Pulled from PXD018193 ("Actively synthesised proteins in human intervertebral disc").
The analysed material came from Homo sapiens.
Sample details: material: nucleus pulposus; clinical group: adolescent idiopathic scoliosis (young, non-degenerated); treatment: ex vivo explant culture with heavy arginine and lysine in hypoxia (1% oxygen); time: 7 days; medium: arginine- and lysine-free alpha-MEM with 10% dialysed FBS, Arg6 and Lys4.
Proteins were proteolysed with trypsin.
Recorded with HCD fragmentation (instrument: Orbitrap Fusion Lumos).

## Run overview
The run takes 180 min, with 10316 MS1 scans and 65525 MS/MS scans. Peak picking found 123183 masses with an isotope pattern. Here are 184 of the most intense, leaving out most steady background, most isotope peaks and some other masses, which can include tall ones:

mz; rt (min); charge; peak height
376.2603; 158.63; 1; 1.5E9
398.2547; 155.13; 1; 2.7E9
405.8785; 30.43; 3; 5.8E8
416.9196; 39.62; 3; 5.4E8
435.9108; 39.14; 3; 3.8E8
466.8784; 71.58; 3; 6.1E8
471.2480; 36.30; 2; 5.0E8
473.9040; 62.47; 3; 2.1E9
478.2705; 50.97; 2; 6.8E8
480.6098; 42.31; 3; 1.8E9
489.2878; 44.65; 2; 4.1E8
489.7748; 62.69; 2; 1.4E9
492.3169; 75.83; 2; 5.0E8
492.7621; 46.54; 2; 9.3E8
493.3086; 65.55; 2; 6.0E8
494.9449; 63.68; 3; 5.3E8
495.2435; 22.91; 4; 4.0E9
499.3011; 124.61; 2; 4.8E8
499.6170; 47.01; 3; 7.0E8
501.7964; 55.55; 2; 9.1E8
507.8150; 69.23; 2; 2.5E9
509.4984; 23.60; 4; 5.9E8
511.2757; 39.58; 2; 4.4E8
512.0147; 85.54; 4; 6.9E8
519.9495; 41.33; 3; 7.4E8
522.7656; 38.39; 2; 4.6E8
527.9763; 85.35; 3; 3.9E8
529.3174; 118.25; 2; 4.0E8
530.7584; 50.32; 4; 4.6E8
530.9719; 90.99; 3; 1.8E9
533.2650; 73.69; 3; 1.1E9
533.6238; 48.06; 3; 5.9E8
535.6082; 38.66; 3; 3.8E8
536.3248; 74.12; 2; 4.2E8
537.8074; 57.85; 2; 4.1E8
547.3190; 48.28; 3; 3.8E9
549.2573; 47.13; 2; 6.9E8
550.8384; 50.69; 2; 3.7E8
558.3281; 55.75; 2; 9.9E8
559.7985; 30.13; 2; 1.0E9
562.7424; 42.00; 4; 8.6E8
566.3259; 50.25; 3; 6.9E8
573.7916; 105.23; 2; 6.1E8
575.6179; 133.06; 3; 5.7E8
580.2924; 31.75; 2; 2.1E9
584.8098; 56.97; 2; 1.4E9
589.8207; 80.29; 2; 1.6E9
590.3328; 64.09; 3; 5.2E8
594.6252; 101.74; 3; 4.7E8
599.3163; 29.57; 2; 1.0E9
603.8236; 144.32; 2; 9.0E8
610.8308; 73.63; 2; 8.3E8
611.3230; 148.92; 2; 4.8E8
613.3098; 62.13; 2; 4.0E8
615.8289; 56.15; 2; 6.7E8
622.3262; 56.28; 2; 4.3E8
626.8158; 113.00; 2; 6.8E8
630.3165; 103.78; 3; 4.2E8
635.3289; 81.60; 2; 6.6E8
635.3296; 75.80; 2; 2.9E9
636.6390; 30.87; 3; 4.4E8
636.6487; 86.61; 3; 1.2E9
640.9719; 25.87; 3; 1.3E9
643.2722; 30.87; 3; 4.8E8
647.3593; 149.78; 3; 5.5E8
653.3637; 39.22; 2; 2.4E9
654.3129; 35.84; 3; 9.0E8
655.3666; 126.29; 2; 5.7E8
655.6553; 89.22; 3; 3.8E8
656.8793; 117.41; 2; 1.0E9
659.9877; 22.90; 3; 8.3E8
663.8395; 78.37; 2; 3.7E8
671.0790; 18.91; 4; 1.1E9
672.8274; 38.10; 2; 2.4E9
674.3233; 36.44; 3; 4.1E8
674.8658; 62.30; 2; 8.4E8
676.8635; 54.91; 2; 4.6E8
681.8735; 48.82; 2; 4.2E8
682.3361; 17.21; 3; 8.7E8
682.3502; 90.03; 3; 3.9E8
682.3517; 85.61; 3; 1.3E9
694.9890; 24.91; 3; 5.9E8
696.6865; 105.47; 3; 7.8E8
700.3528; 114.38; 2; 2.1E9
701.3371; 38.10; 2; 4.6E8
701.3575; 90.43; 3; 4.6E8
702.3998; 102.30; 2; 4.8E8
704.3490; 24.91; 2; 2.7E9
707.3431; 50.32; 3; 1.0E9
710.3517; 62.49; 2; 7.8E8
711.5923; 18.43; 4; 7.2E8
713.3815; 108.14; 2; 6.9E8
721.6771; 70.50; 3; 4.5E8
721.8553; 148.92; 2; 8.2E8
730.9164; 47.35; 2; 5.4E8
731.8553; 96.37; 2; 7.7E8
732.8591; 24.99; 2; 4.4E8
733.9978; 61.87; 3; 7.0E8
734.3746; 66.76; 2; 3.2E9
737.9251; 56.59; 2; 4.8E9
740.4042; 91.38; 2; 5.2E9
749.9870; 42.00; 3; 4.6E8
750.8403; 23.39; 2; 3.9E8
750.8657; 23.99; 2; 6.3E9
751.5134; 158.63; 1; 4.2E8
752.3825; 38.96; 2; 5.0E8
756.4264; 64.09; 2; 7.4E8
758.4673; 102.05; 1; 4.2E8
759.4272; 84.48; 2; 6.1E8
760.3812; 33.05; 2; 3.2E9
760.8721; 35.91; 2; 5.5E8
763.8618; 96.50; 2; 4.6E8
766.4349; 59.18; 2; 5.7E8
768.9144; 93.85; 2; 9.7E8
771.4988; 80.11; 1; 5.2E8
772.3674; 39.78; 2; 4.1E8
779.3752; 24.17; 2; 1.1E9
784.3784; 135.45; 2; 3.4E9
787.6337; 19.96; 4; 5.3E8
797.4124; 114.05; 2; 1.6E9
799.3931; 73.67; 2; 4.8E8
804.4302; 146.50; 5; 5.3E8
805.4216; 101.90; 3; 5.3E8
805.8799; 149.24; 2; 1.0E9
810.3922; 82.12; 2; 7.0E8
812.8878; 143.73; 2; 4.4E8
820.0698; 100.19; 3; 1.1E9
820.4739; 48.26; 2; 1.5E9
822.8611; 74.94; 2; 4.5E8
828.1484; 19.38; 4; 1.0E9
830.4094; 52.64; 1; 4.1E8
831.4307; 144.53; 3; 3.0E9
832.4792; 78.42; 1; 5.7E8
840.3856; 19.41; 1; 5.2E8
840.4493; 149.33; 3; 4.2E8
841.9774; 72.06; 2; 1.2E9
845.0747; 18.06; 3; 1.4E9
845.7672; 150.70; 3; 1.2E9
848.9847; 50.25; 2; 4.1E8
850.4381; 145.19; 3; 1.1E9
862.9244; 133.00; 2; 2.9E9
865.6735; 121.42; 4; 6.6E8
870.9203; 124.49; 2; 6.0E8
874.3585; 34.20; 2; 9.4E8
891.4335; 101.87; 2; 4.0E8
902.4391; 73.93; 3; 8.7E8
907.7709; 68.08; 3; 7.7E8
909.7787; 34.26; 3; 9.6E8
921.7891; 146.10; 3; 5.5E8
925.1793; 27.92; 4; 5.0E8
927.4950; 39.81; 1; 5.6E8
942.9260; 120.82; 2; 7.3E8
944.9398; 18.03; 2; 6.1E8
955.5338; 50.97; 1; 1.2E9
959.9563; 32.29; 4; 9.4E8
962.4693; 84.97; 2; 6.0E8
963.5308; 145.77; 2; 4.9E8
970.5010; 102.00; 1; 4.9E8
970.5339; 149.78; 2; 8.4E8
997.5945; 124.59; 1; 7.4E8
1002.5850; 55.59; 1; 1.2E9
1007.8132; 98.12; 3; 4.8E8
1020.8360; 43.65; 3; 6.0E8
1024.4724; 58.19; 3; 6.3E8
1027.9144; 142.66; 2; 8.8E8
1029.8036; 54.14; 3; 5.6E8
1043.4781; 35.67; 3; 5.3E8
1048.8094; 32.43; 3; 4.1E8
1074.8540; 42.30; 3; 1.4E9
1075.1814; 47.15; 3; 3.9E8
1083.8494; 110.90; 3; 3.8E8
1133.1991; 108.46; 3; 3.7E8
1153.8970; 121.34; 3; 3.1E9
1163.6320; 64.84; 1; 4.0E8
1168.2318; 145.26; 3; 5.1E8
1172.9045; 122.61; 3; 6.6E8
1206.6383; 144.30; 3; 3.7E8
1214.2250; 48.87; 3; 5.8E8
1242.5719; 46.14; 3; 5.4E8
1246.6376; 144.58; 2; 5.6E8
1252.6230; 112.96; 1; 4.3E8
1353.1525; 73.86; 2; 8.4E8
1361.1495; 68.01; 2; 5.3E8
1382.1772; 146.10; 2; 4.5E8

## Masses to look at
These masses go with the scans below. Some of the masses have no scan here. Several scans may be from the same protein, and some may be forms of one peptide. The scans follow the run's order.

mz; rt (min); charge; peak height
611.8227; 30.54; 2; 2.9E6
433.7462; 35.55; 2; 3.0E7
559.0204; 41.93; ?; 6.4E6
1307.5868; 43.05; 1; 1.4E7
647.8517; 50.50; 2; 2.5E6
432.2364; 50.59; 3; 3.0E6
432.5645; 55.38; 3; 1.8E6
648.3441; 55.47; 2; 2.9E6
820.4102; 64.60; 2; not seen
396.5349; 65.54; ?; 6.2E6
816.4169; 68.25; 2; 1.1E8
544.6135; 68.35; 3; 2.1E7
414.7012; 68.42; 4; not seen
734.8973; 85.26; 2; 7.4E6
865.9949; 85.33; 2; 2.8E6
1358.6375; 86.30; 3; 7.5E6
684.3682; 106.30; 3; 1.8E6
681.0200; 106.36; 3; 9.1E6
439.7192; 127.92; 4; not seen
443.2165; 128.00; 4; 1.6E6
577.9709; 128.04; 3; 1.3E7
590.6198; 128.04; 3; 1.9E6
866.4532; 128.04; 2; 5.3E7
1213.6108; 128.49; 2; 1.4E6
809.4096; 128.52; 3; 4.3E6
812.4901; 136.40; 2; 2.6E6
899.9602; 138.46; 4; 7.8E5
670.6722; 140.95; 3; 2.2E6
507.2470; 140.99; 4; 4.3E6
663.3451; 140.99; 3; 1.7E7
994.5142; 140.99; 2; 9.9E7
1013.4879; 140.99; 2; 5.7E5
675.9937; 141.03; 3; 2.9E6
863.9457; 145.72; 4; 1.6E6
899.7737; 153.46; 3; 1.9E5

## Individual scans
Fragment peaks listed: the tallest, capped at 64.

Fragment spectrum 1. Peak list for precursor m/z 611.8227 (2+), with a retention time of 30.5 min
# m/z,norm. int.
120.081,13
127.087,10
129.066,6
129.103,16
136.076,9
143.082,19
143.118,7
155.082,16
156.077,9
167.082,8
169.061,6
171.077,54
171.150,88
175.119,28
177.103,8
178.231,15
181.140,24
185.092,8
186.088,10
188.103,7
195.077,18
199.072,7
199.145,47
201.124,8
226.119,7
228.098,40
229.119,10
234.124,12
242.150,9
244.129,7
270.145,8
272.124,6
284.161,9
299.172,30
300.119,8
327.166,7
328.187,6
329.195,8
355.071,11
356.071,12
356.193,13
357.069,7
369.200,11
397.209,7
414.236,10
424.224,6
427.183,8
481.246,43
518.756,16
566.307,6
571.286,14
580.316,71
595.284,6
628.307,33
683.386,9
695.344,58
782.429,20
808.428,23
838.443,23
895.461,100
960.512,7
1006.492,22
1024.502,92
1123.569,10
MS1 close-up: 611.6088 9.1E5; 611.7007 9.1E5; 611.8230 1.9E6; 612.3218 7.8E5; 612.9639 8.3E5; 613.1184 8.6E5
Putative peptide: VVESLDVGQDR(+6)
Reliability: secure
From: Collagen alpha-3(VI) chain (COL6A3, P12111)
Matched peaks: 171.15 -> a2, 181.14 -> y1, 186.09 -> int GQ, 199.15 -> b2, 201.12 -> int SL, 229.12 -> int VE, 272.12 -> int DVG, 328.19 -> b3, 397.21 -> b4-H2O, 424.22 -> y3, 481.25 -> y4, 580.32 -> y5, 695.34 -> y6, 808.43 -> y7, 895.46 -> y8, 1006.49 -> y9-H2O, 1024.50 -> y9, 1123.57 -> y10

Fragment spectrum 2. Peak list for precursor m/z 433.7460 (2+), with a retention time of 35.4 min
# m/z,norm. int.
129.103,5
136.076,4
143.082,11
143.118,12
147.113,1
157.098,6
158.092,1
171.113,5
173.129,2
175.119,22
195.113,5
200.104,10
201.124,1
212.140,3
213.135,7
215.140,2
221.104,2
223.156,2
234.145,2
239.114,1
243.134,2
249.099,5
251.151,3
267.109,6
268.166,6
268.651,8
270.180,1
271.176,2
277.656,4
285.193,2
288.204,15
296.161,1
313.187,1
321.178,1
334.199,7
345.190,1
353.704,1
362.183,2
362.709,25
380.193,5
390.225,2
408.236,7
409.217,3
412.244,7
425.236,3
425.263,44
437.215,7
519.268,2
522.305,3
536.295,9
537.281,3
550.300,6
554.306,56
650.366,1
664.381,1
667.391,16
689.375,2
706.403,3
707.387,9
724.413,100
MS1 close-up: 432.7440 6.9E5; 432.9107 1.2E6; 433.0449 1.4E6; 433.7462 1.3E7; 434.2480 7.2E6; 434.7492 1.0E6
Putative peptide: (carb)-VGLEHLR
Reliability: probable
From: Collagen alpha-3(VI) chain (COL6A3, P12111)
Matched peaks: 143.08 -> b1, 143.12 -> int GL-CO, 158.09 -> y1-NH3, 171.11 -> int GL, 175.12 -> y1, 200.10 -> b2, 215.14 -> int LE-CO, 223.16 -> int HL-CO, 239.11 -> int EH-CO, 243.13 -> int LE, 249.10 -> int EH-H2O, 251.15 -> int HL, 267.11 -> int EH, 268.65 -> y4-H2O++, 271.18 -> y2-NH3, 277.66 -> y4++, 285.19 -> a3, 288.20 -> y2, 313.19 -> b3, 334.20 -> y5++, 353.70 -> y6-H2O++, 362.18 -> int LEH-H2O, 362.71 -> y6++, 380.19 -> int LEH, 408.24 -> y3-NH3, 425.24 -> parent-NH3++, 425.26 -> y3, 437.22 -> int GLEH, 536.30 -> y4-H2O, 537.28 -> y4-NH3, 554.31 -> y4, 650.37 -> y5-NH3, 667.39 -> y5, 706.40 -> y6-H2O, 707.39 -> y6-NH3, 724.41 -> y6

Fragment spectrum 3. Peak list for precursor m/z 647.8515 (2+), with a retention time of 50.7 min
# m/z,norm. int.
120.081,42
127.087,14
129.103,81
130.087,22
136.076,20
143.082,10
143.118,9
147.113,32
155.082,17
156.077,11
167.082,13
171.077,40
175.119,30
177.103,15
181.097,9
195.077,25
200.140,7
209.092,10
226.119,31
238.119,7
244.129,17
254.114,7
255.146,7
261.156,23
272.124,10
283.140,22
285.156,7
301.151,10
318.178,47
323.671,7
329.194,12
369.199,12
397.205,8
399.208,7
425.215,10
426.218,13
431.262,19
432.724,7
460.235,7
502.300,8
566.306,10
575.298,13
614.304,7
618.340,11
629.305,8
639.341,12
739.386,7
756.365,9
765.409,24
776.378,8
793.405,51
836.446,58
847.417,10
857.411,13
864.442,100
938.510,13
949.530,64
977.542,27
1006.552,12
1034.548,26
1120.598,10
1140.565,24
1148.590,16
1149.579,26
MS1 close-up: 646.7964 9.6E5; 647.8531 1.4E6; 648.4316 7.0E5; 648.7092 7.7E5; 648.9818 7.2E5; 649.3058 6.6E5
Putative peptide: RSSIMAFAIGNK
Reliability: secure
From: Collagen alpha-3(VI) chain (COL6A3, P12111)
Matched peaks: 120.08 -> imm F, 129.10 -> y1-H2O, 130.09 -> y1-NH3, 147.11 -> y1, 244.13 -> y2-NH3, 261.16 -> y2, 285.16 -> int IGN, 301.15 -> y3-NH3, 318.18 -> y3, 323.67 -> b6++, 397.21 -> b7++, 431.26 -> y4, 432.72 -> b8++, 502.30 -> y5, 575.30 -> b5, 629.31 -> b6-NH3, 639.34 -> parent-NH3++, 765.41 -> a7, 776.38 -> b7-NH3, 793.41 -> b7, 836.45 -> a8, 847.42 -> b8-NH3, 864.44 -> b8, 1006.55 -> a10, 1034.55 -> b10, 1120.60 -> a11, 1148.59 -> b11

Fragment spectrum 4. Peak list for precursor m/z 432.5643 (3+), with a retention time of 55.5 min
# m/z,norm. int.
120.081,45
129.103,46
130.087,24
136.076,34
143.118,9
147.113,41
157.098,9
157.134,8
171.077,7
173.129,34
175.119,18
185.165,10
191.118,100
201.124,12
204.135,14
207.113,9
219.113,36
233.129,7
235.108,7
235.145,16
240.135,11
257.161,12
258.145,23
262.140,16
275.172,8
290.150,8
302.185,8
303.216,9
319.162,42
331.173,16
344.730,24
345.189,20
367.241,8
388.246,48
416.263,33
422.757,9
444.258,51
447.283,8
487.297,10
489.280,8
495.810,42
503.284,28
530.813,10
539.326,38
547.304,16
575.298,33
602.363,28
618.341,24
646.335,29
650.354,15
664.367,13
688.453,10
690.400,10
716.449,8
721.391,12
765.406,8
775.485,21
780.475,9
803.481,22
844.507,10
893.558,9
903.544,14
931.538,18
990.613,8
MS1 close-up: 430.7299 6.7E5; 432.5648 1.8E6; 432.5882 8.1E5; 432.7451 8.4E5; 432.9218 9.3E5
Compared with scan 3, this peptide measures about 0.98 Da heavier. Recurring here: that scan's b5 and y1. Moved by the same mass: that scan's y2 to 262.14, y3 to 319.16, y5 to 503.28.
Putative peptide: RSSIMAFAIGN(deam)K
Reliability: secure
From: Collagen alpha-3(VI) chain (COL6A3, P12111)
Matched peaks: 120.08 -> imm F, 129.10 -> y1-H2O, 130.09 -> y1-NH3, 147.11 -> y1, 262.14 -> y2, 290.15 -> int AFA, 319.16 -> y3, 331.17 -> b3, 416.26 -> a4, 444.26 -> b4, 503.28 -> y5, 547.30 -> a5, 575.30 -> b5, 618.34 -> a6, 646.34 -> b6, 650.35 -> y6, 721.39 -> y7

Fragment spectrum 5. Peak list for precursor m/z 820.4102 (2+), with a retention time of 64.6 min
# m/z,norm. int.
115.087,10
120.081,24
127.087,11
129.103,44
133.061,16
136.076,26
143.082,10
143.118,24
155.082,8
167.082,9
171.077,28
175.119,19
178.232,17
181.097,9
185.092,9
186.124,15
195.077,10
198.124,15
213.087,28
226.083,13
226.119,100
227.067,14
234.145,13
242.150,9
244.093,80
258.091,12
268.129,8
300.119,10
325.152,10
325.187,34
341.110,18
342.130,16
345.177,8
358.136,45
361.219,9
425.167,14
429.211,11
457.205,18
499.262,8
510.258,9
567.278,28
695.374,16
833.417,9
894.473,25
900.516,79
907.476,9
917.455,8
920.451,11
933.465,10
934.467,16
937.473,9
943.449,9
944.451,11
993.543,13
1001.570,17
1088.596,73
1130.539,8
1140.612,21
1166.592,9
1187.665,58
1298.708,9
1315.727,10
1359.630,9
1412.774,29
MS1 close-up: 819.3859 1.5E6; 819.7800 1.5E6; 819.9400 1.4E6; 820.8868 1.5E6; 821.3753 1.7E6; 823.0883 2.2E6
Putative peptide: unidentified

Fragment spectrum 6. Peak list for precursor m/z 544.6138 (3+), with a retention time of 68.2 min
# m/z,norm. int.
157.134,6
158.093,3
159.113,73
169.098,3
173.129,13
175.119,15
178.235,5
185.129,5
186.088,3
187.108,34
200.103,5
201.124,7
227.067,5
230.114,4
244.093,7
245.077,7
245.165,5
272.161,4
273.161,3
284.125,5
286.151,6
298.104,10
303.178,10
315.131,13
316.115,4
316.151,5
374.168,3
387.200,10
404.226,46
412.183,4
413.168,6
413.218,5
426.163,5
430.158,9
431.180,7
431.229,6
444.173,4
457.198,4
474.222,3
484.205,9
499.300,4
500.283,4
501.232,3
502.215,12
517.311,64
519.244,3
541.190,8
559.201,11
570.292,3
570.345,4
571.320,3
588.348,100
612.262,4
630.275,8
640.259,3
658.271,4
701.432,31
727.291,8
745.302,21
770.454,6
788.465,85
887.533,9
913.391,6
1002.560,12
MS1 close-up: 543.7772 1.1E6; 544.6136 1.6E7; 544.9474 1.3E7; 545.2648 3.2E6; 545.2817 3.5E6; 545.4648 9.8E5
Putative peptide: SVEDAQDVSLALTQR
Reliability: secure
From: Collagen alpha-3(VI) chain (COL6A3, P12111)
Matched peaks: 157.13 -> int LA-CO, 158.09 -> y1-NH3, 159.11 -> a2, 169.10 -> b2-H2O, 173.13 -> int SL-CO, 175.12 -> y1, 185.13 -> int LA, 187.11 -> b2, 200.10 -> int AQ, 201.12 -> int SL, 227.07 -> int ED-H2O, 230.11 -> int TQ, 244.09 -> int QD, 245.08 -> int ED, 272.16 -> int SLA, 286.15 -> y2-NH3, 298.10 -> int EDA-H2O, 303.18 -> y2, 315.13 -> int DAQ, 316.12 -> int EDA, 316.15 -> b3, 387.20 -> y3-NH3, 404.23 -> y3, 413.17 -> b4-H2O, 430.16 -> int DAQD, 431.18 -> b4, 444.17 -> int EDAQ, 474.22 -> a5, 484.21 -> b5-H2O, 499.30 -> y4-H2O, 500.28 -> y4-NH3, 502.22 -> b5, 517.31 -> y4, 571.32 -> y5-NH3, 588.35 -> y5, 612.26 -> b6-H2O, 630.28 -> b6, 701.43 -> y6, 727.29 -> b7-H2O, 745.30 -> b7, 770.45 -> y7-H2O, 788.47 -> y7, 887.53 -> y8, 913.39 -> b9-H2O, 1002.56 -> y9

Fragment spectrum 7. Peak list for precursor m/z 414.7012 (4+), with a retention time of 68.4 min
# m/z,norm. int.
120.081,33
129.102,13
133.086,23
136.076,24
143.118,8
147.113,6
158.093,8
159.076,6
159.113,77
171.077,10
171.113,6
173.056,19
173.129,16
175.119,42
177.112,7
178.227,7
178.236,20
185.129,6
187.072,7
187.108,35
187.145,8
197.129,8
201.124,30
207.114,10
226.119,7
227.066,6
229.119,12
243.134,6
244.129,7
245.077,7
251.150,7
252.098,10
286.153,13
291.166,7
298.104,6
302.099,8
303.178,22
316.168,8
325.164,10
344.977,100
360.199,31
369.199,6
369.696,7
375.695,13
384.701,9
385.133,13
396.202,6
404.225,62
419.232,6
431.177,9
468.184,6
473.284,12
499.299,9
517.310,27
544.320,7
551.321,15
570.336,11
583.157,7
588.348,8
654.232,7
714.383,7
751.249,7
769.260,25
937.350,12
Compared with scan 6, this peptide measures about 23.96 Da heavier. Shared peaks include scan 6's b2, y1, y2, y3, y4 and y5. Moved by the same mass: scan 6's b6 to 654.23, b7 to 769.26.
Putative peptide: SVEDAQDVSLALTQR and an aluminium ion in place of three protons (+23.958 Da), position not fixed by the fragments
Reliability: probable
From: Collagen alpha-3(VI) chain (COL6A3, P12111)
Matched peaks: 158.09 -> y1-NH3, 159.11 -> a2, 175.12 -> y1, 187.11 -> b2, 286.15 -> y2-NH3, 303.18 -> y2, 404.23 -> y3, 499.30 -> y4-H2O, 517.31 -> y4, 570.34 -> y5-H2O, 588.35 -> y5, 654.23 -> b6, 751.25 -> b7-H2O, 769.26 -> b7, 937.35 -> b9-H2O

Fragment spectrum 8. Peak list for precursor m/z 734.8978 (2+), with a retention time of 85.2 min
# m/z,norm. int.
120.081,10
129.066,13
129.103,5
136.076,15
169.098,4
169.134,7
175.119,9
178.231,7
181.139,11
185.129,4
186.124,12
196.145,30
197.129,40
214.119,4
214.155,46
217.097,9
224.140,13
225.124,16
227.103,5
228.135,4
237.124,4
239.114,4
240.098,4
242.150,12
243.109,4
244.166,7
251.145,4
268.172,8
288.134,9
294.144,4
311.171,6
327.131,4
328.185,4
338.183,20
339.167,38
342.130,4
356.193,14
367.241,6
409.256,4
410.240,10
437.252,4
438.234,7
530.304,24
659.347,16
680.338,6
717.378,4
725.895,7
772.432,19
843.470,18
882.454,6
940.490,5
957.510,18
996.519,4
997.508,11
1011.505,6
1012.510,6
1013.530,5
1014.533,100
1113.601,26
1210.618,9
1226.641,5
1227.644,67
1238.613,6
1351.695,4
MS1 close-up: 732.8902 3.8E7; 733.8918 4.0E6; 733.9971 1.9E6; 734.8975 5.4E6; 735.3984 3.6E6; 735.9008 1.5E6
Putative peptide: QINVGNALEYVSR(+6)
Reliability: secure
From: Collagen alpha-3(VI) chain (COL6A3, P12111)
Matched peaks: 136.08 -> imm Y, 181.14 -> y1, 185.13 -> int AL, 186.12 -> int NV-CO, 214.12 -> int NV, 214.16 -> a2, 224.14 -> b2-H2O, 225.12 -> b2-NH3, 228.14 -> int IN, 242.15 -> b2, 243.11 -> int GNA, 251.15 -> y2-NH3, 268.17 -> y2, 338.18 -> b3-H2O, 339.17 -> b3-NH3, 356.19 -> b3, 367.24 -> y3, 437.25 -> b4-H2O, 438.23 -> b4-NH3, 530.30 -> y4, 659.35 -> y5, 680.34 -> b7-NH3, 725.90 -> parent-H2O++, 772.43 -> y6, 843.47 -> y7, 940.49 -> y8-NH3, 957.51 -> y8, 996.52 -> y9-H2O, 997.51 -> y9-NH3, 1014.53 -> y9, 1113.60 -> y10, 1210.62 -> y11-NH3, 1227.64 -> y11

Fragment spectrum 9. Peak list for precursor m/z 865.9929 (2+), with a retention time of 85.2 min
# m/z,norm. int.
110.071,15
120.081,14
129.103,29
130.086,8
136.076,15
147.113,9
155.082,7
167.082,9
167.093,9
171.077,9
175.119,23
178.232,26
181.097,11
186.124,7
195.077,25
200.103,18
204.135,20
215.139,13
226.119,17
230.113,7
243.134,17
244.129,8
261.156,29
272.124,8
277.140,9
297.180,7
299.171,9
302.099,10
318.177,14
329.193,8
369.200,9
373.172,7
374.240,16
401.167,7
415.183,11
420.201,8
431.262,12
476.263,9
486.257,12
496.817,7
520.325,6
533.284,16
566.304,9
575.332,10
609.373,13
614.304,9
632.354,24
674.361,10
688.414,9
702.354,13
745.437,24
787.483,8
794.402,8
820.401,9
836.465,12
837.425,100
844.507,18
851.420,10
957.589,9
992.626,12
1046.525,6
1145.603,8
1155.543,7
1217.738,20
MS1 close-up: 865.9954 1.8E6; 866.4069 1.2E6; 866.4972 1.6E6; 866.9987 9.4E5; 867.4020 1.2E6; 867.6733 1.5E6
Putative peptide: IEDGVPQH(cam)LVLVLGGK
Reliability: favoured
From: Collagen alpha-3(VI) chain (COL6A3, P12111), if the peptide is right
Matched peaks: 110.07 -> imm H, 129.10 -> y1-H2O, 130.09 -> y1-NH3, 147.11 -> y1, 186.12 -> y2-H2O, 204.14 -> y2, 215.14 -> a2, 243.13 -> b2, 244.13 -> y3-NH3, 261.16 -> y3, 272.12 -> int DGV, 302.10 -> int EDG, 374.24 -> y4, 401.17 -> int EDGV, 415.18 -> b4, 420.20 -> int PQH(cam), 496.82 -> y9++, 520.33 -> int H(cam)LVL, 533.28 -> int PQH(cam)L, 609.37 -> y11++, 632.35 -> int PQH(cam)LV, 745.44 -> int PQH(cam)LVL, 992.63 -> y9, 1046.53 -> b9, 1145.60 -> b10, 1217.74 -> y11

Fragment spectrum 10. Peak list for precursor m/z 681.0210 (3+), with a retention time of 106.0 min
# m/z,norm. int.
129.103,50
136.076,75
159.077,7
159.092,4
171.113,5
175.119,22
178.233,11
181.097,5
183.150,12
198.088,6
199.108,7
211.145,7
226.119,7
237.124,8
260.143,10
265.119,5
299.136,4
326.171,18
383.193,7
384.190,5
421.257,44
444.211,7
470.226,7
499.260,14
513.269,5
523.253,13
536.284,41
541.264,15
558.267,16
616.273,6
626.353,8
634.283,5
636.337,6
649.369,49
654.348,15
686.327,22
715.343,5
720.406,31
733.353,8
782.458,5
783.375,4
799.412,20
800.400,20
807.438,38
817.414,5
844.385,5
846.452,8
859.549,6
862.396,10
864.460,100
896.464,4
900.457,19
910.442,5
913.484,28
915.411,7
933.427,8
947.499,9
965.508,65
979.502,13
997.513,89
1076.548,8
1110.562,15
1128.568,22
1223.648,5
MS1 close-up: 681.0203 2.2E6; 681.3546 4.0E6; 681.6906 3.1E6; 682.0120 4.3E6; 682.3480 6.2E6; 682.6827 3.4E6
Putative peptide: MKPLDGSALYTGSALDFVR
Reliability: secure
From: Collagen alpha-3(VI) chain (COL6A3, P12111)
Matched peaks: 136.08 -> imm Y, 175.12 -> y1, 183.15 -> int PL-CO, 211.15 -> int PL, 237.12 -> int YT-CO, 260.14 -> b2, 265.12 -> int YT, 326.17 -> int PLD, 383.19 -> int PLDG, 421.26 -> y3, 470.23 -> int PLDGS, 536.28 -> y4, 541.26 -> int PLDGSA, 649.37 -> y5, 720.41 -> y6, 783.38 -> b8-NH3, 800.40 -> b8, 807.44 -> y7, 846.45 -> y8-H2O, 864.46 -> y8, 896.46 -> b9-NH3, 913.48 -> b9, 947.50 -> y9-H2O, 965.51 -> y9, 1076.55 -> b10, 1110.56 -> y10-H2O, 1128.57 -> y10, 1223.65 -> y11-H2O
Probable co-eluting peptide: TGPQSYVEALPTIQGYYR, 3+, precursor 681.68. Ions: 159.08 -> b2, 384.19 -> b4, 558.27 -> y4, 634.28 -> b6, 686.33 -> y5, 733.35 -> b7, 799.41 -> y6, 862.40 -> b8, 900.46 -> y7, 997.51 -> y8

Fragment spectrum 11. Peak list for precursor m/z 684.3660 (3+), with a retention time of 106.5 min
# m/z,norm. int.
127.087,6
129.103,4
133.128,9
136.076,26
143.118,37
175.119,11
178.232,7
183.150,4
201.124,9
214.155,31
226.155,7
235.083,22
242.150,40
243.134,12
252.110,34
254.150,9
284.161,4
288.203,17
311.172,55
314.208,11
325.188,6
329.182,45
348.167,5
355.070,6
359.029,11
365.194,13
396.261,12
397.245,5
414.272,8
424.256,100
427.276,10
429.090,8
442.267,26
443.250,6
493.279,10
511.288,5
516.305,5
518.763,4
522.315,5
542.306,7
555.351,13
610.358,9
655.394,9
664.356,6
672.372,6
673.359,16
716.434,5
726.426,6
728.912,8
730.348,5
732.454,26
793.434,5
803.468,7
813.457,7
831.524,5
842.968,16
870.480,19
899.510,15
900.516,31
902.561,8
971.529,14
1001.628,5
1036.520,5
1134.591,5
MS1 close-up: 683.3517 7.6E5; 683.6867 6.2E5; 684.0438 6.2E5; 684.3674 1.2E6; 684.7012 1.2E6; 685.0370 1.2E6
Putative peptide: MK(+4)PLDGSALYTGSALDFVR(+6)
Reliability: probable
From: Collagen alpha-3(VI) chain (COL6A3, P12111)
Matched peaks: 136.08 -> imm Y, 427.28 -> y3, 542.31 -> y4, 655.39 -> y5, 726.43 -> y6, 813.46 -> y7, 870.48 -> y8, 971.53 -> y9, 1134.59 -> y10

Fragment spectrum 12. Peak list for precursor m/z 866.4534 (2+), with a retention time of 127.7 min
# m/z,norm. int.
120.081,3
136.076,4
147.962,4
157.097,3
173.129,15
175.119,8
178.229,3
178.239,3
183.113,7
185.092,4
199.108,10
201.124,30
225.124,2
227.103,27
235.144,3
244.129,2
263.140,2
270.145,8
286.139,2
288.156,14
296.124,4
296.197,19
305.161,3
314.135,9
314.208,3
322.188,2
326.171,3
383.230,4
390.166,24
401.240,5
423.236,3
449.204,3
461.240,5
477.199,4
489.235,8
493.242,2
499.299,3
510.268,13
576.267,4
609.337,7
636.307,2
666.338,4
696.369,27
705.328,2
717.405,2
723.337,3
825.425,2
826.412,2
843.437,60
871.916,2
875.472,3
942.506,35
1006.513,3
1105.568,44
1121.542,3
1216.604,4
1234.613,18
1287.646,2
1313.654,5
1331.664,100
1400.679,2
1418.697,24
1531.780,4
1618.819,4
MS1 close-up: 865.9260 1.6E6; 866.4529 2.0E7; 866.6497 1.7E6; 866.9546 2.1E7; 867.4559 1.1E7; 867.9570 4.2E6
Putative peptide: ISLSPEYVFSVSTFR
Reliability: secure
From: Collagen alpha-3(VI) chain (COL6A3, P12111)
Matched peaks: 120.08 -> imm F, 136.08 -> imm Y, 157.10 -> int SP-CO, 173.13 -> a2, 175.12 -> y1, 183.11 -> b2-H2O, 185.09 -> int SP, 199.11 -> int PE-CO, 201.12 -> b2, 227.10 -> int PE, 235.14 -> int YV-CO, 263.14 -> int YV, 270.15 -> int SLS-H2O, 288.16 -> int SLS, 296.12 -> int SPE-H2O, 296.20 -> b3-H2O, 305.16 -> y2-NH3, 314.14 -> int SPE, 314.21 -> b3, 322.19 -> y2, 383.23 -> b4-H2O, 390.17 -> int PEY, 401.24 -> b4, 423.24 -> y3, 477.20 -> int SPEY, 489.24 -> int PEYV, 493.24 -> y4-NH3, 510.27 -> y4, 609.34 -> y5, 636.31 -> int PEYVF, 666.34 -> y11++, 696.37 -> y6, 723.34 -> int PEYVFS, 825.43 -> y7-H2O, 826.41 -> y7-NH3, 843.44 -> y7, 942.51 -> y8, 1105.57 -> y9, 1216.60 -> y10-H2O, 1234.61 -> y10, 1313.65 -> y11-H2O, 1331.66 -> y11, 1400.68 -> y12-H2O, 1418.70 -> y12, 1531.78 -> y13, 1618.82 -> y14

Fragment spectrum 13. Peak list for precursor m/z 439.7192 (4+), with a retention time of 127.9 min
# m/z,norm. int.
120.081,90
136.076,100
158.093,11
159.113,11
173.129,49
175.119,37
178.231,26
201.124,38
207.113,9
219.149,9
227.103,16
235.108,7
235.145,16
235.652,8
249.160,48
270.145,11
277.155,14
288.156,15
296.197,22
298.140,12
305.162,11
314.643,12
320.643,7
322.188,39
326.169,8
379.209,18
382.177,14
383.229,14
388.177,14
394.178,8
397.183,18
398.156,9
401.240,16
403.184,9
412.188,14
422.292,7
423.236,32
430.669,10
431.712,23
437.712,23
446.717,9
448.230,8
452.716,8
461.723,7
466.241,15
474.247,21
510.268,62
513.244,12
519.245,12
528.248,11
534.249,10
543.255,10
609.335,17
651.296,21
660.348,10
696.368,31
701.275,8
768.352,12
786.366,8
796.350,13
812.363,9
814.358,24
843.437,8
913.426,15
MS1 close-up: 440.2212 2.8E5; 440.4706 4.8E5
Against scan 12, this peptide measures about 23.96 Da heavier. Recurring here: scan 12's b4, y1, y2, y3, y4, y5, y6 and y7.
Putative peptide: ISLSPEYVFSVSTFR with an aluminium ion in place of three protons (+23.958 Da); the site is not settled
Reliability: probable
From: Collagen alpha-3(VI) chain (COL6A3, P12111)
Matched peaks: 120.08 -> imm F, 136.08 -> imm Y, 158.09 -> y1-NH3, 173.13 -> a2, 175.12 -> y1, 201.12 -> b2, 207.11 -> int FS-CO, 235.11 -> int FS, 270.15 -> int SLS-H2O, 288.16 -> int SLS, 296.20 -> b3-H2O, 305.16 -> y2-NH3, 322.19 -> y2, 383.23 -> b4-H2O, 401.24 -> b4, 423.24 -> y3, 510.27 -> y4, 609.34 -> y5, 651.30 -> b6, 696.37 -> y6, 786.37 -> a7, 796.35 -> b7-H2O, 814.36 -> b7, 843.44 -> y7, 913.43 -> b8

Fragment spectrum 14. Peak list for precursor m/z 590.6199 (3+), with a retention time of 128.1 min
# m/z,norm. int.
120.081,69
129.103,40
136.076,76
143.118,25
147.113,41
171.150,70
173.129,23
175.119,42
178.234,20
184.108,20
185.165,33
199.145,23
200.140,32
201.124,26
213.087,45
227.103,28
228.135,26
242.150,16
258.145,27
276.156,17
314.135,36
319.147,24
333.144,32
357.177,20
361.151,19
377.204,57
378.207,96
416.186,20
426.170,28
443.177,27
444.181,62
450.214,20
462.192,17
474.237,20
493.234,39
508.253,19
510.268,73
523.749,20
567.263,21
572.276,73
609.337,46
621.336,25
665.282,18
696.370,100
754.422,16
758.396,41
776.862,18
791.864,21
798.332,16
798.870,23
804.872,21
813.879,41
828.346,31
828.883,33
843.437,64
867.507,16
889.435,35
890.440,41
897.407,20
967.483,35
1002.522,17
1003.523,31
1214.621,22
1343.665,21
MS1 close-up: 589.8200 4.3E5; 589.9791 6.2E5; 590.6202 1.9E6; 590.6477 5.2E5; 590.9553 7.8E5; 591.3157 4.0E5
Relative to scan 12, the neutral mass is about 37.95 Da heavier. Shared peaks include scan 12's b2, y1, y4, y5, y6 and y7.
Putative peptide: ISLSPEYVFSVSTFR + a calcium ion in place of two protons (+37.947 Da) (site open)
Reliability: probable
From: Collagen alpha-3(VI) chain (COL6A3, P12111)
Matched peaks: 120.08 -> imm F, 136.08 -> imm Y, 173.13 -> a2, 175.12 -> y1, 201.12 -> b2, 510.27 -> y4, 609.34 -> y5, 665.28 -> b6, 696.37 -> y6, 776.86 -> y13-NH3++, 828.35 -> b7, 828.88 -> y14++, 843.44 -> y7

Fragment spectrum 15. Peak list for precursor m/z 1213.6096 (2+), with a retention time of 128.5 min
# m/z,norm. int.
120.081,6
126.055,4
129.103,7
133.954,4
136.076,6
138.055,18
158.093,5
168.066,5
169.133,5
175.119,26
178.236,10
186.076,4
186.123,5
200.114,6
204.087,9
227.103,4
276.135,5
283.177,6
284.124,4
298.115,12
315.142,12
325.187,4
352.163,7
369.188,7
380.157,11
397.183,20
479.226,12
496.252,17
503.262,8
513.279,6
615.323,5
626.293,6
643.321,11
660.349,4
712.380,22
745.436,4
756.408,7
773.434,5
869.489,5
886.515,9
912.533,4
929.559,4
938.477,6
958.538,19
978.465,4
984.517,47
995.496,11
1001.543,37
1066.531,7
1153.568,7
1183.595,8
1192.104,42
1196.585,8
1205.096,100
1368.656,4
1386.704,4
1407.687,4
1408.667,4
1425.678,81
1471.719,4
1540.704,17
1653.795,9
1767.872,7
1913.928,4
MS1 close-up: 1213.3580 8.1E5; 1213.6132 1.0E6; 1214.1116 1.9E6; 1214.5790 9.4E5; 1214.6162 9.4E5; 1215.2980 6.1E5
Putative peptide: (carb)-RDVVFLIDGSQSAGPEFQYVR
Reliability: probable
From: Collagen alpha-3(VI) chain (COL6A3, P12111)
Matched peaks: 120.08 -> imm F, 136.08 -> imm Y, 158.09 -> y1-NH3, 175.12 -> y1, 200.11 -> b1, 227.10 -> int PE, 276.14 -> int FQ, 284.12 -> int GPE, 298.12 -> b2-NH3, 315.14 -> b2, 397.18 -> b3-NH3, 496.25 -> b4-NH3, 513.28 -> b4, 643.32 -> b5-NH3, 660.35 -> b5, 712.38 -> y5, 745.44 -> a6, 756.41 -> b6-NH3, 773.43 -> b6, 869.49 -> b7-NH3, 886.52 -> b7, 938.48 -> y7, 978.47 -> y8-NH3, 984.52 -> b8-NH3, 995.50 -> y8, 1001.54 -> b8, 1066.53 -> y9, 1153.57 -> y10, 1205.10 -> parent-NH3++, 1368.66 -> y12, 1425.68 -> y13, 1471.72 -> b14-NH3, 1540.70 -> y14, 1653.80 -> y15, 1913.93 -> y17

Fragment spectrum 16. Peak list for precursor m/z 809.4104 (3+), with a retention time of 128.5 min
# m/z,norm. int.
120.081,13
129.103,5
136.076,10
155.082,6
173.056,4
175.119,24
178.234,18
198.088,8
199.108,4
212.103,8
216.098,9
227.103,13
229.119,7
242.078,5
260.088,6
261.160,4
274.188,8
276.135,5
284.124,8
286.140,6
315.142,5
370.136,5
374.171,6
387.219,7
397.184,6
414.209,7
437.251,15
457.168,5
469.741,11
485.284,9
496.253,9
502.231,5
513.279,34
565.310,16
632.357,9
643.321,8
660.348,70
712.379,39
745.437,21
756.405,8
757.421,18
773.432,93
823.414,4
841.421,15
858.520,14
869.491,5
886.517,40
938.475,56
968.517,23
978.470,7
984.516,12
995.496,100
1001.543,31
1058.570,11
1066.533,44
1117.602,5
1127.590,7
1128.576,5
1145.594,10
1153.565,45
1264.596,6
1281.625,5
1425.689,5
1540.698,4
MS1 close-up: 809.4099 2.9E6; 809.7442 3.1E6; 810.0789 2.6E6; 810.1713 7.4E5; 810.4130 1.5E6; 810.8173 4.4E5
Same neutral mass as scan 15, at another charge and at about the same time. Recurring here: scan 15's y1, y5, y7, y8, y9, y10, y13 and y14.
Putative peptide: (carb)-RDVVFLIDGSQSAGPEFQYVR
Reliability: probable
From: Collagen alpha-3(VI) chain (COL6A3, P12111)
Matched peaks: 120.08 -> imm F, 136.08 -> imm Y, 155.08 -> int GP, 173.06 -> int DG, 175.12 -> y1, 198.09 -> int SQ-H2O, 199.11 -> int PE-CO, 216.10 -> int SQ, 227.10 -> int PE, 229.12 -> int ID, 242.08 -> int DGS-H2O, 260.09 -> int DGS, 261.16 -> int FL, 274.19 -> y2, 276.14 -> int FQ, 284.12 -> int GPE, 286.14 -> int IDG, 315.14 -> b2, 374.17 -> int PEF, 387.22 -> b6++, 397.18 -> b3-NH3, 414.21 -> b3, 437.25 -> y3, 469.74 -> y7++, 485.28 -> a4, 496.25 -> b4-NH3, 502.23 -> int PEFQ, 513.28 -> b4, 565.31 -> y4, 632.36 -> a5, 643.32 -> b5-NH3, 660.35 -> b5, 712.38 -> y5, 745.44 -> a6, 756.41 -> b6-NH3, 773.43 -> b6, 823.41 -> y6-H2O, 841.42 -> y6, 858.52 -> a7, 869.49 -> b7-NH3, 886.52 -> b7, 938.48 -> y7, 978.47 -> y8-NH3, 984.52 -> b8-NH3, 995.50 -> y8, 1001.54 -> b8, 1058.57 -> b9, 1066.53 -> y9, 1117.60 -> a10, 1127.59 -> b10-H2O, 1128.58 -> b10-NH3, 1145.59 -> b10, 1153.57 -> y10, 1264.60 -> y11-NH3, 1281.63 -> y11, 1425.69 -> y13, 1540.70 -> y14

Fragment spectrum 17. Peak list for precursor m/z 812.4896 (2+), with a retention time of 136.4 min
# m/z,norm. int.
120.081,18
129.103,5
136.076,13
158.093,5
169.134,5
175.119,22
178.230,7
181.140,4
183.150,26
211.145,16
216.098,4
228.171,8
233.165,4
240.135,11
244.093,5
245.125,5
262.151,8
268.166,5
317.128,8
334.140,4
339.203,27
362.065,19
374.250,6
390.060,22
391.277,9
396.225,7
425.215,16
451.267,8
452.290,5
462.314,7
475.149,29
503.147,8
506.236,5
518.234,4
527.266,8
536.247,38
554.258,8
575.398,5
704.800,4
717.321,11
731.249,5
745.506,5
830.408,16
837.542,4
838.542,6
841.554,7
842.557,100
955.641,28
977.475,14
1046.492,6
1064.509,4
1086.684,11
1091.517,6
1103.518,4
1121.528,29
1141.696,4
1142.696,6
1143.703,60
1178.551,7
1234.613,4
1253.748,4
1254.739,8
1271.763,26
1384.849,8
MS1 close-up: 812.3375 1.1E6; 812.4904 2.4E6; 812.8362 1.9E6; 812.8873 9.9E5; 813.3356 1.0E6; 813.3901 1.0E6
Putative peptide: AAPLQGMLPGLLAPLR(+6)
Reliability: secure
From: Collagen alpha-3(VI) chain (COL6A3, P12111)
Matched peaks: 181.14 -> y1, 240.14 -> b3, 268.17 -> int LPG, 317.13 -> int QGM, 339.20 -> int PLQ, 374.25 -> y3-NH3, 391.28 -> y3, 396.23 -> int PLQG, 452.29 -> int PGLLA, 462.31 -> y4, 527.27 -> int PLQGM, 575.40 -> y5, 745.51 -> y7, 842.56 -> y8, 955.64 -> y9, 1086.68 -> y10, 1143.70 -> y11, 1254.74 -> y12-NH3, 1271.76 -> y12, 1384.85 -> y13

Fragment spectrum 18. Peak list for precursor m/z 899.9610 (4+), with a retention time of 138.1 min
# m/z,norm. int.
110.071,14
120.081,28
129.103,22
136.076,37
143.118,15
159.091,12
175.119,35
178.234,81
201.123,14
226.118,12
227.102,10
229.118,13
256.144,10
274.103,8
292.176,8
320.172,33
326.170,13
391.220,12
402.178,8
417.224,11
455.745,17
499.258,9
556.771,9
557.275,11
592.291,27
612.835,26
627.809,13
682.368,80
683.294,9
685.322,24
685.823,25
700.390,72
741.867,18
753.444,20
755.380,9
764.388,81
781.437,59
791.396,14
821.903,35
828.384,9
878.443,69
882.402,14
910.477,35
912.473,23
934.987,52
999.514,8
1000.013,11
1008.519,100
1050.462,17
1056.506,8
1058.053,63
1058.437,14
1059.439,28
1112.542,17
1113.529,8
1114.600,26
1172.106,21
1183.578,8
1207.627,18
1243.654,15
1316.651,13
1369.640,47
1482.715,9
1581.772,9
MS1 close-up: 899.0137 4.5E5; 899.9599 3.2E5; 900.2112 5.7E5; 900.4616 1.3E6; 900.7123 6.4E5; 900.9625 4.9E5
Putative peptide: RYPPPAVESDAADIVFLIDSSEGVRPDGFAHIR
Reliability: secure
From: Collagen alpha-3(VI) chain (COL6A3, P12111)
Matched peaks: 110.07 -> imm H, 120.08 -> imm F, 136.08 -> imm Y, 175.12 -> y1, 201.12 -> int VE-CO, 229.12 -> int VE, 274.10 -> int SDA, 292.18 -> a2, 320.17 -> b2, 391.22 -> b7++, 417.22 -> b3, 455.75 -> b8++, 499.26 -> b9++, 556.77 -> b10++, 557.28 -> b10++ M+1, 592.29 -> b11++, 612.84 -> y11++, 627.81 -> b12++, 682.37 -> b6, 685.32 -> b13++, 685.82 -> b13++ M+1, 700.39 -> y6, 741.87 -> b14++, 753.44 -> a7, 755.38 -> y14-H2O++, 764.39 -> y14++, 781.44 -> b7, 791.40 -> b15++, 821.90 -> y15++, 878.44 -> y16++, 910.48 -> b8, 912.47 -> y8, 934.99 -> y17++, 999.51 -> y18-H2O++, 1000.01 -> y18-NH3++, 1008.52 -> y18++, 1058.05 -> y19++, 1112.54 -> b10, 1114.60 -> y20++, 1172.11 -> y21++, 1183.58 -> b11, 1207.63 -> y22++, 1369.64 -> b13, 1482.72 -> b14

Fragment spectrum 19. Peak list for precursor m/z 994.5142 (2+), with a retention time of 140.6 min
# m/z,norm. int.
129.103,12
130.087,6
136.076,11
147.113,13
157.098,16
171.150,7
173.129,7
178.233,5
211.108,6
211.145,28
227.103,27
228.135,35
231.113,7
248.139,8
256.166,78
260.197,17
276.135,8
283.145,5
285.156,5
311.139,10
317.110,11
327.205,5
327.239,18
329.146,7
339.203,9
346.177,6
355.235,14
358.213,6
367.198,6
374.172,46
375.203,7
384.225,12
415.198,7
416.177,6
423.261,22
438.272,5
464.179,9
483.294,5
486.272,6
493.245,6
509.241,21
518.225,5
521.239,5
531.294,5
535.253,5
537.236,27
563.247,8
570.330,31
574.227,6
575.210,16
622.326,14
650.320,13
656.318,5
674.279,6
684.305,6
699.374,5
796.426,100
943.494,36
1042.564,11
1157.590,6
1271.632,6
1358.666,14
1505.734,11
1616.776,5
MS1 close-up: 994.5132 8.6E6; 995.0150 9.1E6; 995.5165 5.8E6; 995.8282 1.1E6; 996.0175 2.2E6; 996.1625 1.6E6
Putative peptide: VGVVQFSNDVFPEFYLK
Reliability: secure
From: Collagen alpha-3(VI) chain (COL6A3, P12111)
Matched peaks: 129.10 -> a2, 130.09 -> y1-NH3, 136.08 -> imm Y, 147.11 -> y1, 157.10 -> b2, 227.10 -> int PE, 228.14 -> int VQ, 248.14 -> int QF-CO, 256.17 -> b3, 260.20 -> y2, 276.14 -> int QF, 283.15 -> int FY-CO, 311.14 -> int FY, 317.11 -> int SND, 327.21 -> int VVQ, 327.24 -> a4, 329.15 -> int NDV, 355.24 -> b4, 374.17 -> int FPE, 375.20 -> int VQF, 384.23 -> int GVVQ, 416.18 -> int SNDV, 423.26 -> y3, 464.18 -> int FSND, 483.29 -> b5, 521.24 -> int FPEF, 537.24 -> int PEFY, 570.33 -> y4, 650.32 -> int PEFYL, 699.37 -> y5, 796.43 -> y6, 943.49 -> y7, 1042.56 -> y8, 1157.59 -> y9, 1271.63 -> y10, 1358.67 -> y11, 1505.73 -> y12, 1616.78 -> y13-NH3

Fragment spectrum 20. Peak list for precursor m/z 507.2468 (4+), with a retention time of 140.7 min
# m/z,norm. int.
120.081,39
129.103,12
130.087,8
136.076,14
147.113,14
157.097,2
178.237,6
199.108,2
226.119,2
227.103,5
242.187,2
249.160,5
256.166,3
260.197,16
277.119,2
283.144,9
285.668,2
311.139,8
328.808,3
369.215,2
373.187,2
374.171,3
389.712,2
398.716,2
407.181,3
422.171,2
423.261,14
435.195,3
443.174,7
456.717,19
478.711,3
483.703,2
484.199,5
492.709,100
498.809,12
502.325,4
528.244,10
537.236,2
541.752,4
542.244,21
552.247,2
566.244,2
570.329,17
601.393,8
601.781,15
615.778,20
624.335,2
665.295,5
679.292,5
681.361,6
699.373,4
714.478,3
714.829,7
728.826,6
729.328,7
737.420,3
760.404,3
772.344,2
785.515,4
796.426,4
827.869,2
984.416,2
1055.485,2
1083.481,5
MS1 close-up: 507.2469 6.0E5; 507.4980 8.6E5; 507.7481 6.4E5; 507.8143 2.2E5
Compared with scan 19, this peptide measures about 37.94 Da heavier. Shared peaks include scan 19's b2, b3, y1, y2, y3, y4, y5 and y6.
Putative peptide: VGVVQFSNDVFPEFYLK and a calcium ion in place of two protons (+37.947 Da), position not fixed by the fragments
Reliability: probable
From: Collagen alpha-3(VI) chain (COL6A3, P12111)
Matched peaks: 120.08 -> imm F, 129.10 -> a2, 130.09 -> y1-NH3, 136.08 -> imm Y, 147.11 -> y1, 157.10 -> b2, 242.19 -> y2-H2O, 256.17 -> b3, 260.20 -> y2, 285.67 -> y4++, 374.17 -> int FPE, 389.71 -> y6-H2O++, 398.72 -> y6++, 423.26 -> y3, 537.24 -> int PEFY, 570.33 -> y4, 681.36 -> y5-H2O, 699.37 -> y5, 772.34 -> y12++, 796.43 -> y6, 984.42 -> b9, 1055.49 -> a10, 1083.48 -> b10

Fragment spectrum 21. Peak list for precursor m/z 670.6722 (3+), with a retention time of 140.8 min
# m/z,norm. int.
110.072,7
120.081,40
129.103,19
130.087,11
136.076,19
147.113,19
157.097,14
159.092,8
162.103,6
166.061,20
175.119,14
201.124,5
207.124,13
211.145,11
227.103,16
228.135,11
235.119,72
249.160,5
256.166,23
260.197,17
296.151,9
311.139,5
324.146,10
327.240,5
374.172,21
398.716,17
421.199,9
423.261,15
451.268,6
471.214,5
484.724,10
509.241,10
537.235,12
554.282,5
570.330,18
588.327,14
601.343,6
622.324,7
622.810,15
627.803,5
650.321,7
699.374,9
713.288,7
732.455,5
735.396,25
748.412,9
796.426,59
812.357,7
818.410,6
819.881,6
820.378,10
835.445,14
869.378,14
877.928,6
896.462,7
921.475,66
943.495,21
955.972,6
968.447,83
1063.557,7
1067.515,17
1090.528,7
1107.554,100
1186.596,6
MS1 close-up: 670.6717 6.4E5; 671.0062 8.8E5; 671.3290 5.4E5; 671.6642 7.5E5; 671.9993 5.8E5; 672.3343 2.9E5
Relative to scan 19, this peptide measures about 21.98 Da heavier. Recurring here: scan 19's b3, y1, y2, y3, y4, y5, y6 and y7.
Putative peptide: VGVVQFSNDVFPEFYLK + a sodium ion in place of a proton (+21.982 Da) (site open)
Reliability: probable
From: Collagen alpha-3(VI) chain (COL6A3, P12111)
Matched peaks: 120.08 -> imm F, 129.10 -> a2, 130.09 -> y1-NH3, 136.08 -> imm Y, 147.11 -> y1, 157.10 -> b2, 256.17 -> b3, 260.20 -> y2, 374.17 -> int FPE, 398.72 -> y6++, 423.26 -> y3, 537.24 -> int PEFY, 570.33 -> y4, 650.32 -> int PEFYL, 699.37 -> y5, 796.43 -> y6, 819.88 -> y13-NH3++, 820.38 -> y13-NH3++ M+1, 877.93 -> y14++, 943.50 -> y7, 955.97 -> y16++, 968.45 -> b9, 1067.52 -> b10

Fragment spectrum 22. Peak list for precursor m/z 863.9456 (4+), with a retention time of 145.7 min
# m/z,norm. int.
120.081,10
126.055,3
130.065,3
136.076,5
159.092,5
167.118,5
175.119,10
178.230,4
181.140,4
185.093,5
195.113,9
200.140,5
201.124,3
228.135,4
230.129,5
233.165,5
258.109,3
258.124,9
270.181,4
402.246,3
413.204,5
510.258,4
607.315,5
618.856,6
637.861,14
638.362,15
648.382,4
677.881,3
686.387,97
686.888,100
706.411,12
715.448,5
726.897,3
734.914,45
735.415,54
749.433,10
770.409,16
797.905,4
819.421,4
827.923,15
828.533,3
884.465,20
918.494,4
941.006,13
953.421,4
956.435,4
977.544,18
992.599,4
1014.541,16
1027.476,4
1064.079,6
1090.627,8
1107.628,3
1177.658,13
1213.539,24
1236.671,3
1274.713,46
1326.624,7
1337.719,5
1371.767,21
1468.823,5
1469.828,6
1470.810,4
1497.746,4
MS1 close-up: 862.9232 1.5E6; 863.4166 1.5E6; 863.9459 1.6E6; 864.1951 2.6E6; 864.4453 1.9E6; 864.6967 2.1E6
Putative peptide: YPPPAVESDAADIVFLIDSSEGVR(+6)PDGFAHIR(+6)
Reliability: probable
From: Collagen alpha-3(VI) chain (COL6A3, P12111)
Matched peaks: 120.08 -> imm F, 136.08 -> imm Y, 181.14 -> y1, 258.11 -> int DAA, 618.86 -> y11++, 706.41 -> y6, 726.90 -> y13++, 770.41 -> y14++, 827.92 -> y15++, 884.47 -> y16++, 918.49 -> y8, 941.01 -> y17++, 956.44 -> b9, 1014.54 -> y18++, 1027.48 -> b10, 1064.08 -> y19++, 1213.54 -> b12, 1326.62 -> b13

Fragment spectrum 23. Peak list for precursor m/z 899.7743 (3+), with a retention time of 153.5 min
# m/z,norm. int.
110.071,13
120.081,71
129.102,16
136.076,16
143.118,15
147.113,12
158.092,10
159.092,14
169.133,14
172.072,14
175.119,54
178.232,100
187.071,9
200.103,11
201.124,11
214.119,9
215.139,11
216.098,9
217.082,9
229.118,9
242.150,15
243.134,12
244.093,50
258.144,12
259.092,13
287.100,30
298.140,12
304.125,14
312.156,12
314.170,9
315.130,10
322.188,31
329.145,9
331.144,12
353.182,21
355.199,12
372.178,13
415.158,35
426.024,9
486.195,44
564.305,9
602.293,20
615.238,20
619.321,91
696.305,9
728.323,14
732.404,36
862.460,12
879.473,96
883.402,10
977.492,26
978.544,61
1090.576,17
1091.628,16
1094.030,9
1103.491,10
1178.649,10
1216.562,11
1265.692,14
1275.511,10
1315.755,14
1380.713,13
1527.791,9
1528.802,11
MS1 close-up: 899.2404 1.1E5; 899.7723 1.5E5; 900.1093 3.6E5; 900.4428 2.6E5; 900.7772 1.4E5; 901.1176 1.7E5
Putative peptide: (carb)-GADQAELEEIAFDSSLVFIPAEFR
Reliability: probable
From: Collagen alpha-3(VI) chain (COL6A3, P12111)
Matched peaks: 120.08 -> imm F, 158.09 -> y1-NH3, 172.07 -> b2, 175.12 -> y1, 187.07 -> int AD, 200.10 -> int QA, 201.12 -> int SL, 215.14 -> int EL-CO, 216.10 -> int DQ-CO, 243.13 -> int EL, 244.09 -> int DQ, 259.09 -> int EE, 287.10 -> b3, 298.14 -> int PAE, 314.17 -> int AEL, 315.13 -> int ADQ, 322.19 -> y2, 329.15 -> int QAE, 372.18 -> int ELE, 415.16 -> b4, 486.20 -> b5, 602.29 -> y5-NH3, 615.24 -> b6, 619.32 -> y5, 728.32 -> b7, 732.40 -> y6, 879.47 -> y7, 978.54 -> y8, 1091.63 -> y9, 1178.65 -> y10, 1265.69 -> y11, 1380.71 -> y12, 1527.79 -> y13, 1528.80 -> y13 M+1

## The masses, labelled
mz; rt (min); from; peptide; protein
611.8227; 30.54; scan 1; VVESLDVGQDR(+6); COL6A3
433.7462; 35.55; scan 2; (carb)-VGLEHLR; COL6A3
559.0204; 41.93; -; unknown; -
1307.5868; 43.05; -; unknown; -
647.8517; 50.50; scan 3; RSSIMAFAIGNK; COL6A3
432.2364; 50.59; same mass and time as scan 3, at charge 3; RSSIMAFAIGNK; COL6A3
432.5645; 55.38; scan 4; RSSIMAFAIGN(deam)K; COL6A3
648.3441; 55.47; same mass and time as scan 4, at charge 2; RSSIMAFAIGN(deam)K; COL6A3
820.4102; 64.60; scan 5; unknown; -
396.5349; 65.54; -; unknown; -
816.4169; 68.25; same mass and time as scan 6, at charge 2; SVEDAQDVSLALTQR; COL6A3
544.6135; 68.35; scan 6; SVEDAQDVSLALTQR; COL6A3
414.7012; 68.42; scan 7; SVEDAQDVSLALTQR with an aluminium ion in place of three protons (+23.958 Da) (unlocalised); COL6A3
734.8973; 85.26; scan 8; QINVGNALEYVSR(+6); COL6A3
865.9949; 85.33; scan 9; IEDGVPQH(cam)LVLVLGGK (uncertain); COL6A3, if the peptide is right
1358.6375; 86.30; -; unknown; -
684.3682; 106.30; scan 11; MK(+4)PLDGSALYTGSALDFVR(+6); COL6A3
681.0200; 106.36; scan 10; MKPLDGSALYTGSALDFVR; COL6A3
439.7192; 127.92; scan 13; ISLSPEYVFSVSTFR with an aluminium ion in place of three protons (+23.958 Da) (unlocalised); COL6A3
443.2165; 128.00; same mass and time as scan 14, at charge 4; ISLSPEYVFSVSTFR with a calcium ion in place of two protons (+37.947 Da); the site is not settled; COL6A3
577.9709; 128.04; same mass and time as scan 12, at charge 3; ISLSPEYVFSVSTFR; COL6A3
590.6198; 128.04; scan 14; ISLSPEYVFSVSTFR with a calcium ion in place of two protons (+37.947 Da); the site is not settled; COL6A3
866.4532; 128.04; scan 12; ISLSPEYVFSVSTFR; COL6A3
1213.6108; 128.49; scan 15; (carb)-RDVVFLIDGSQSAGPEFQYVR; COL6A3
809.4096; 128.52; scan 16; (carb)-RDVVFLIDGSQSAGPEFQYVR; COL6A3
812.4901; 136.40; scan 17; AAPLQGMLPGLLAPLR(+6); COL6A3
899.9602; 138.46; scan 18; RYPPPAVESDAADIVFLIDSSEGVRPDGFAHIR; COL6A3
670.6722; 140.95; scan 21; VGVVQFSNDVFPEFYLK with a sodium ion in place of a proton (+21.982 Da); the site is not settled; COL6A3
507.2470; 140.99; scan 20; VGVVQFSNDVFPEFYLK, carrying a calcium ion in place of two protons (+37.947 Da) at an undetermined site; COL6A3
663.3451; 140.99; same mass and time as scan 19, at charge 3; VGVVQFSNDVFPEFYLK; COL6A3
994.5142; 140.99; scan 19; VGVVQFSNDVFPEFYLK; COL6A3
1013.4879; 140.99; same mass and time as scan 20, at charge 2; VGVVQFSNDVFPEFYLK, carrying a calcium ion in place of two protons (+37.947 Da) at an undetermined site; COL6A3
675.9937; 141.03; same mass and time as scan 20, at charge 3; VGVVQFSNDVFPEFYLK and a calcium ion in place of two protons (+37.947 Da), position not fixed by the fragments; COL6A3
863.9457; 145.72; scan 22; YPPPAVESDAADIVFLIDSSEGVR(+6)PDGFAHIR(+6); COL6A3
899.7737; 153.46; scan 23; (carb)-GADQAELEEIAFDSSLVFIPAEFR; COL6A3

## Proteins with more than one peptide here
- Scans 1, 2, 3, 4, 6, 7, 8, 10, 11, 12, 13, 14, 15, 16, 17, 18, 19, 20, 21, 22 and 23: 13 peptides of Collagen alpha-3(VI) chain (COL6A3, P12111). These scans cover residues 515-533, 574-625, 1054-1064, 1232-1252, 1309-1321, 1381-1395, 1424-1456, 1475-1491, 1721-1727 and 1755-1769 of its 3177 residues. Scan 9 may belong here too.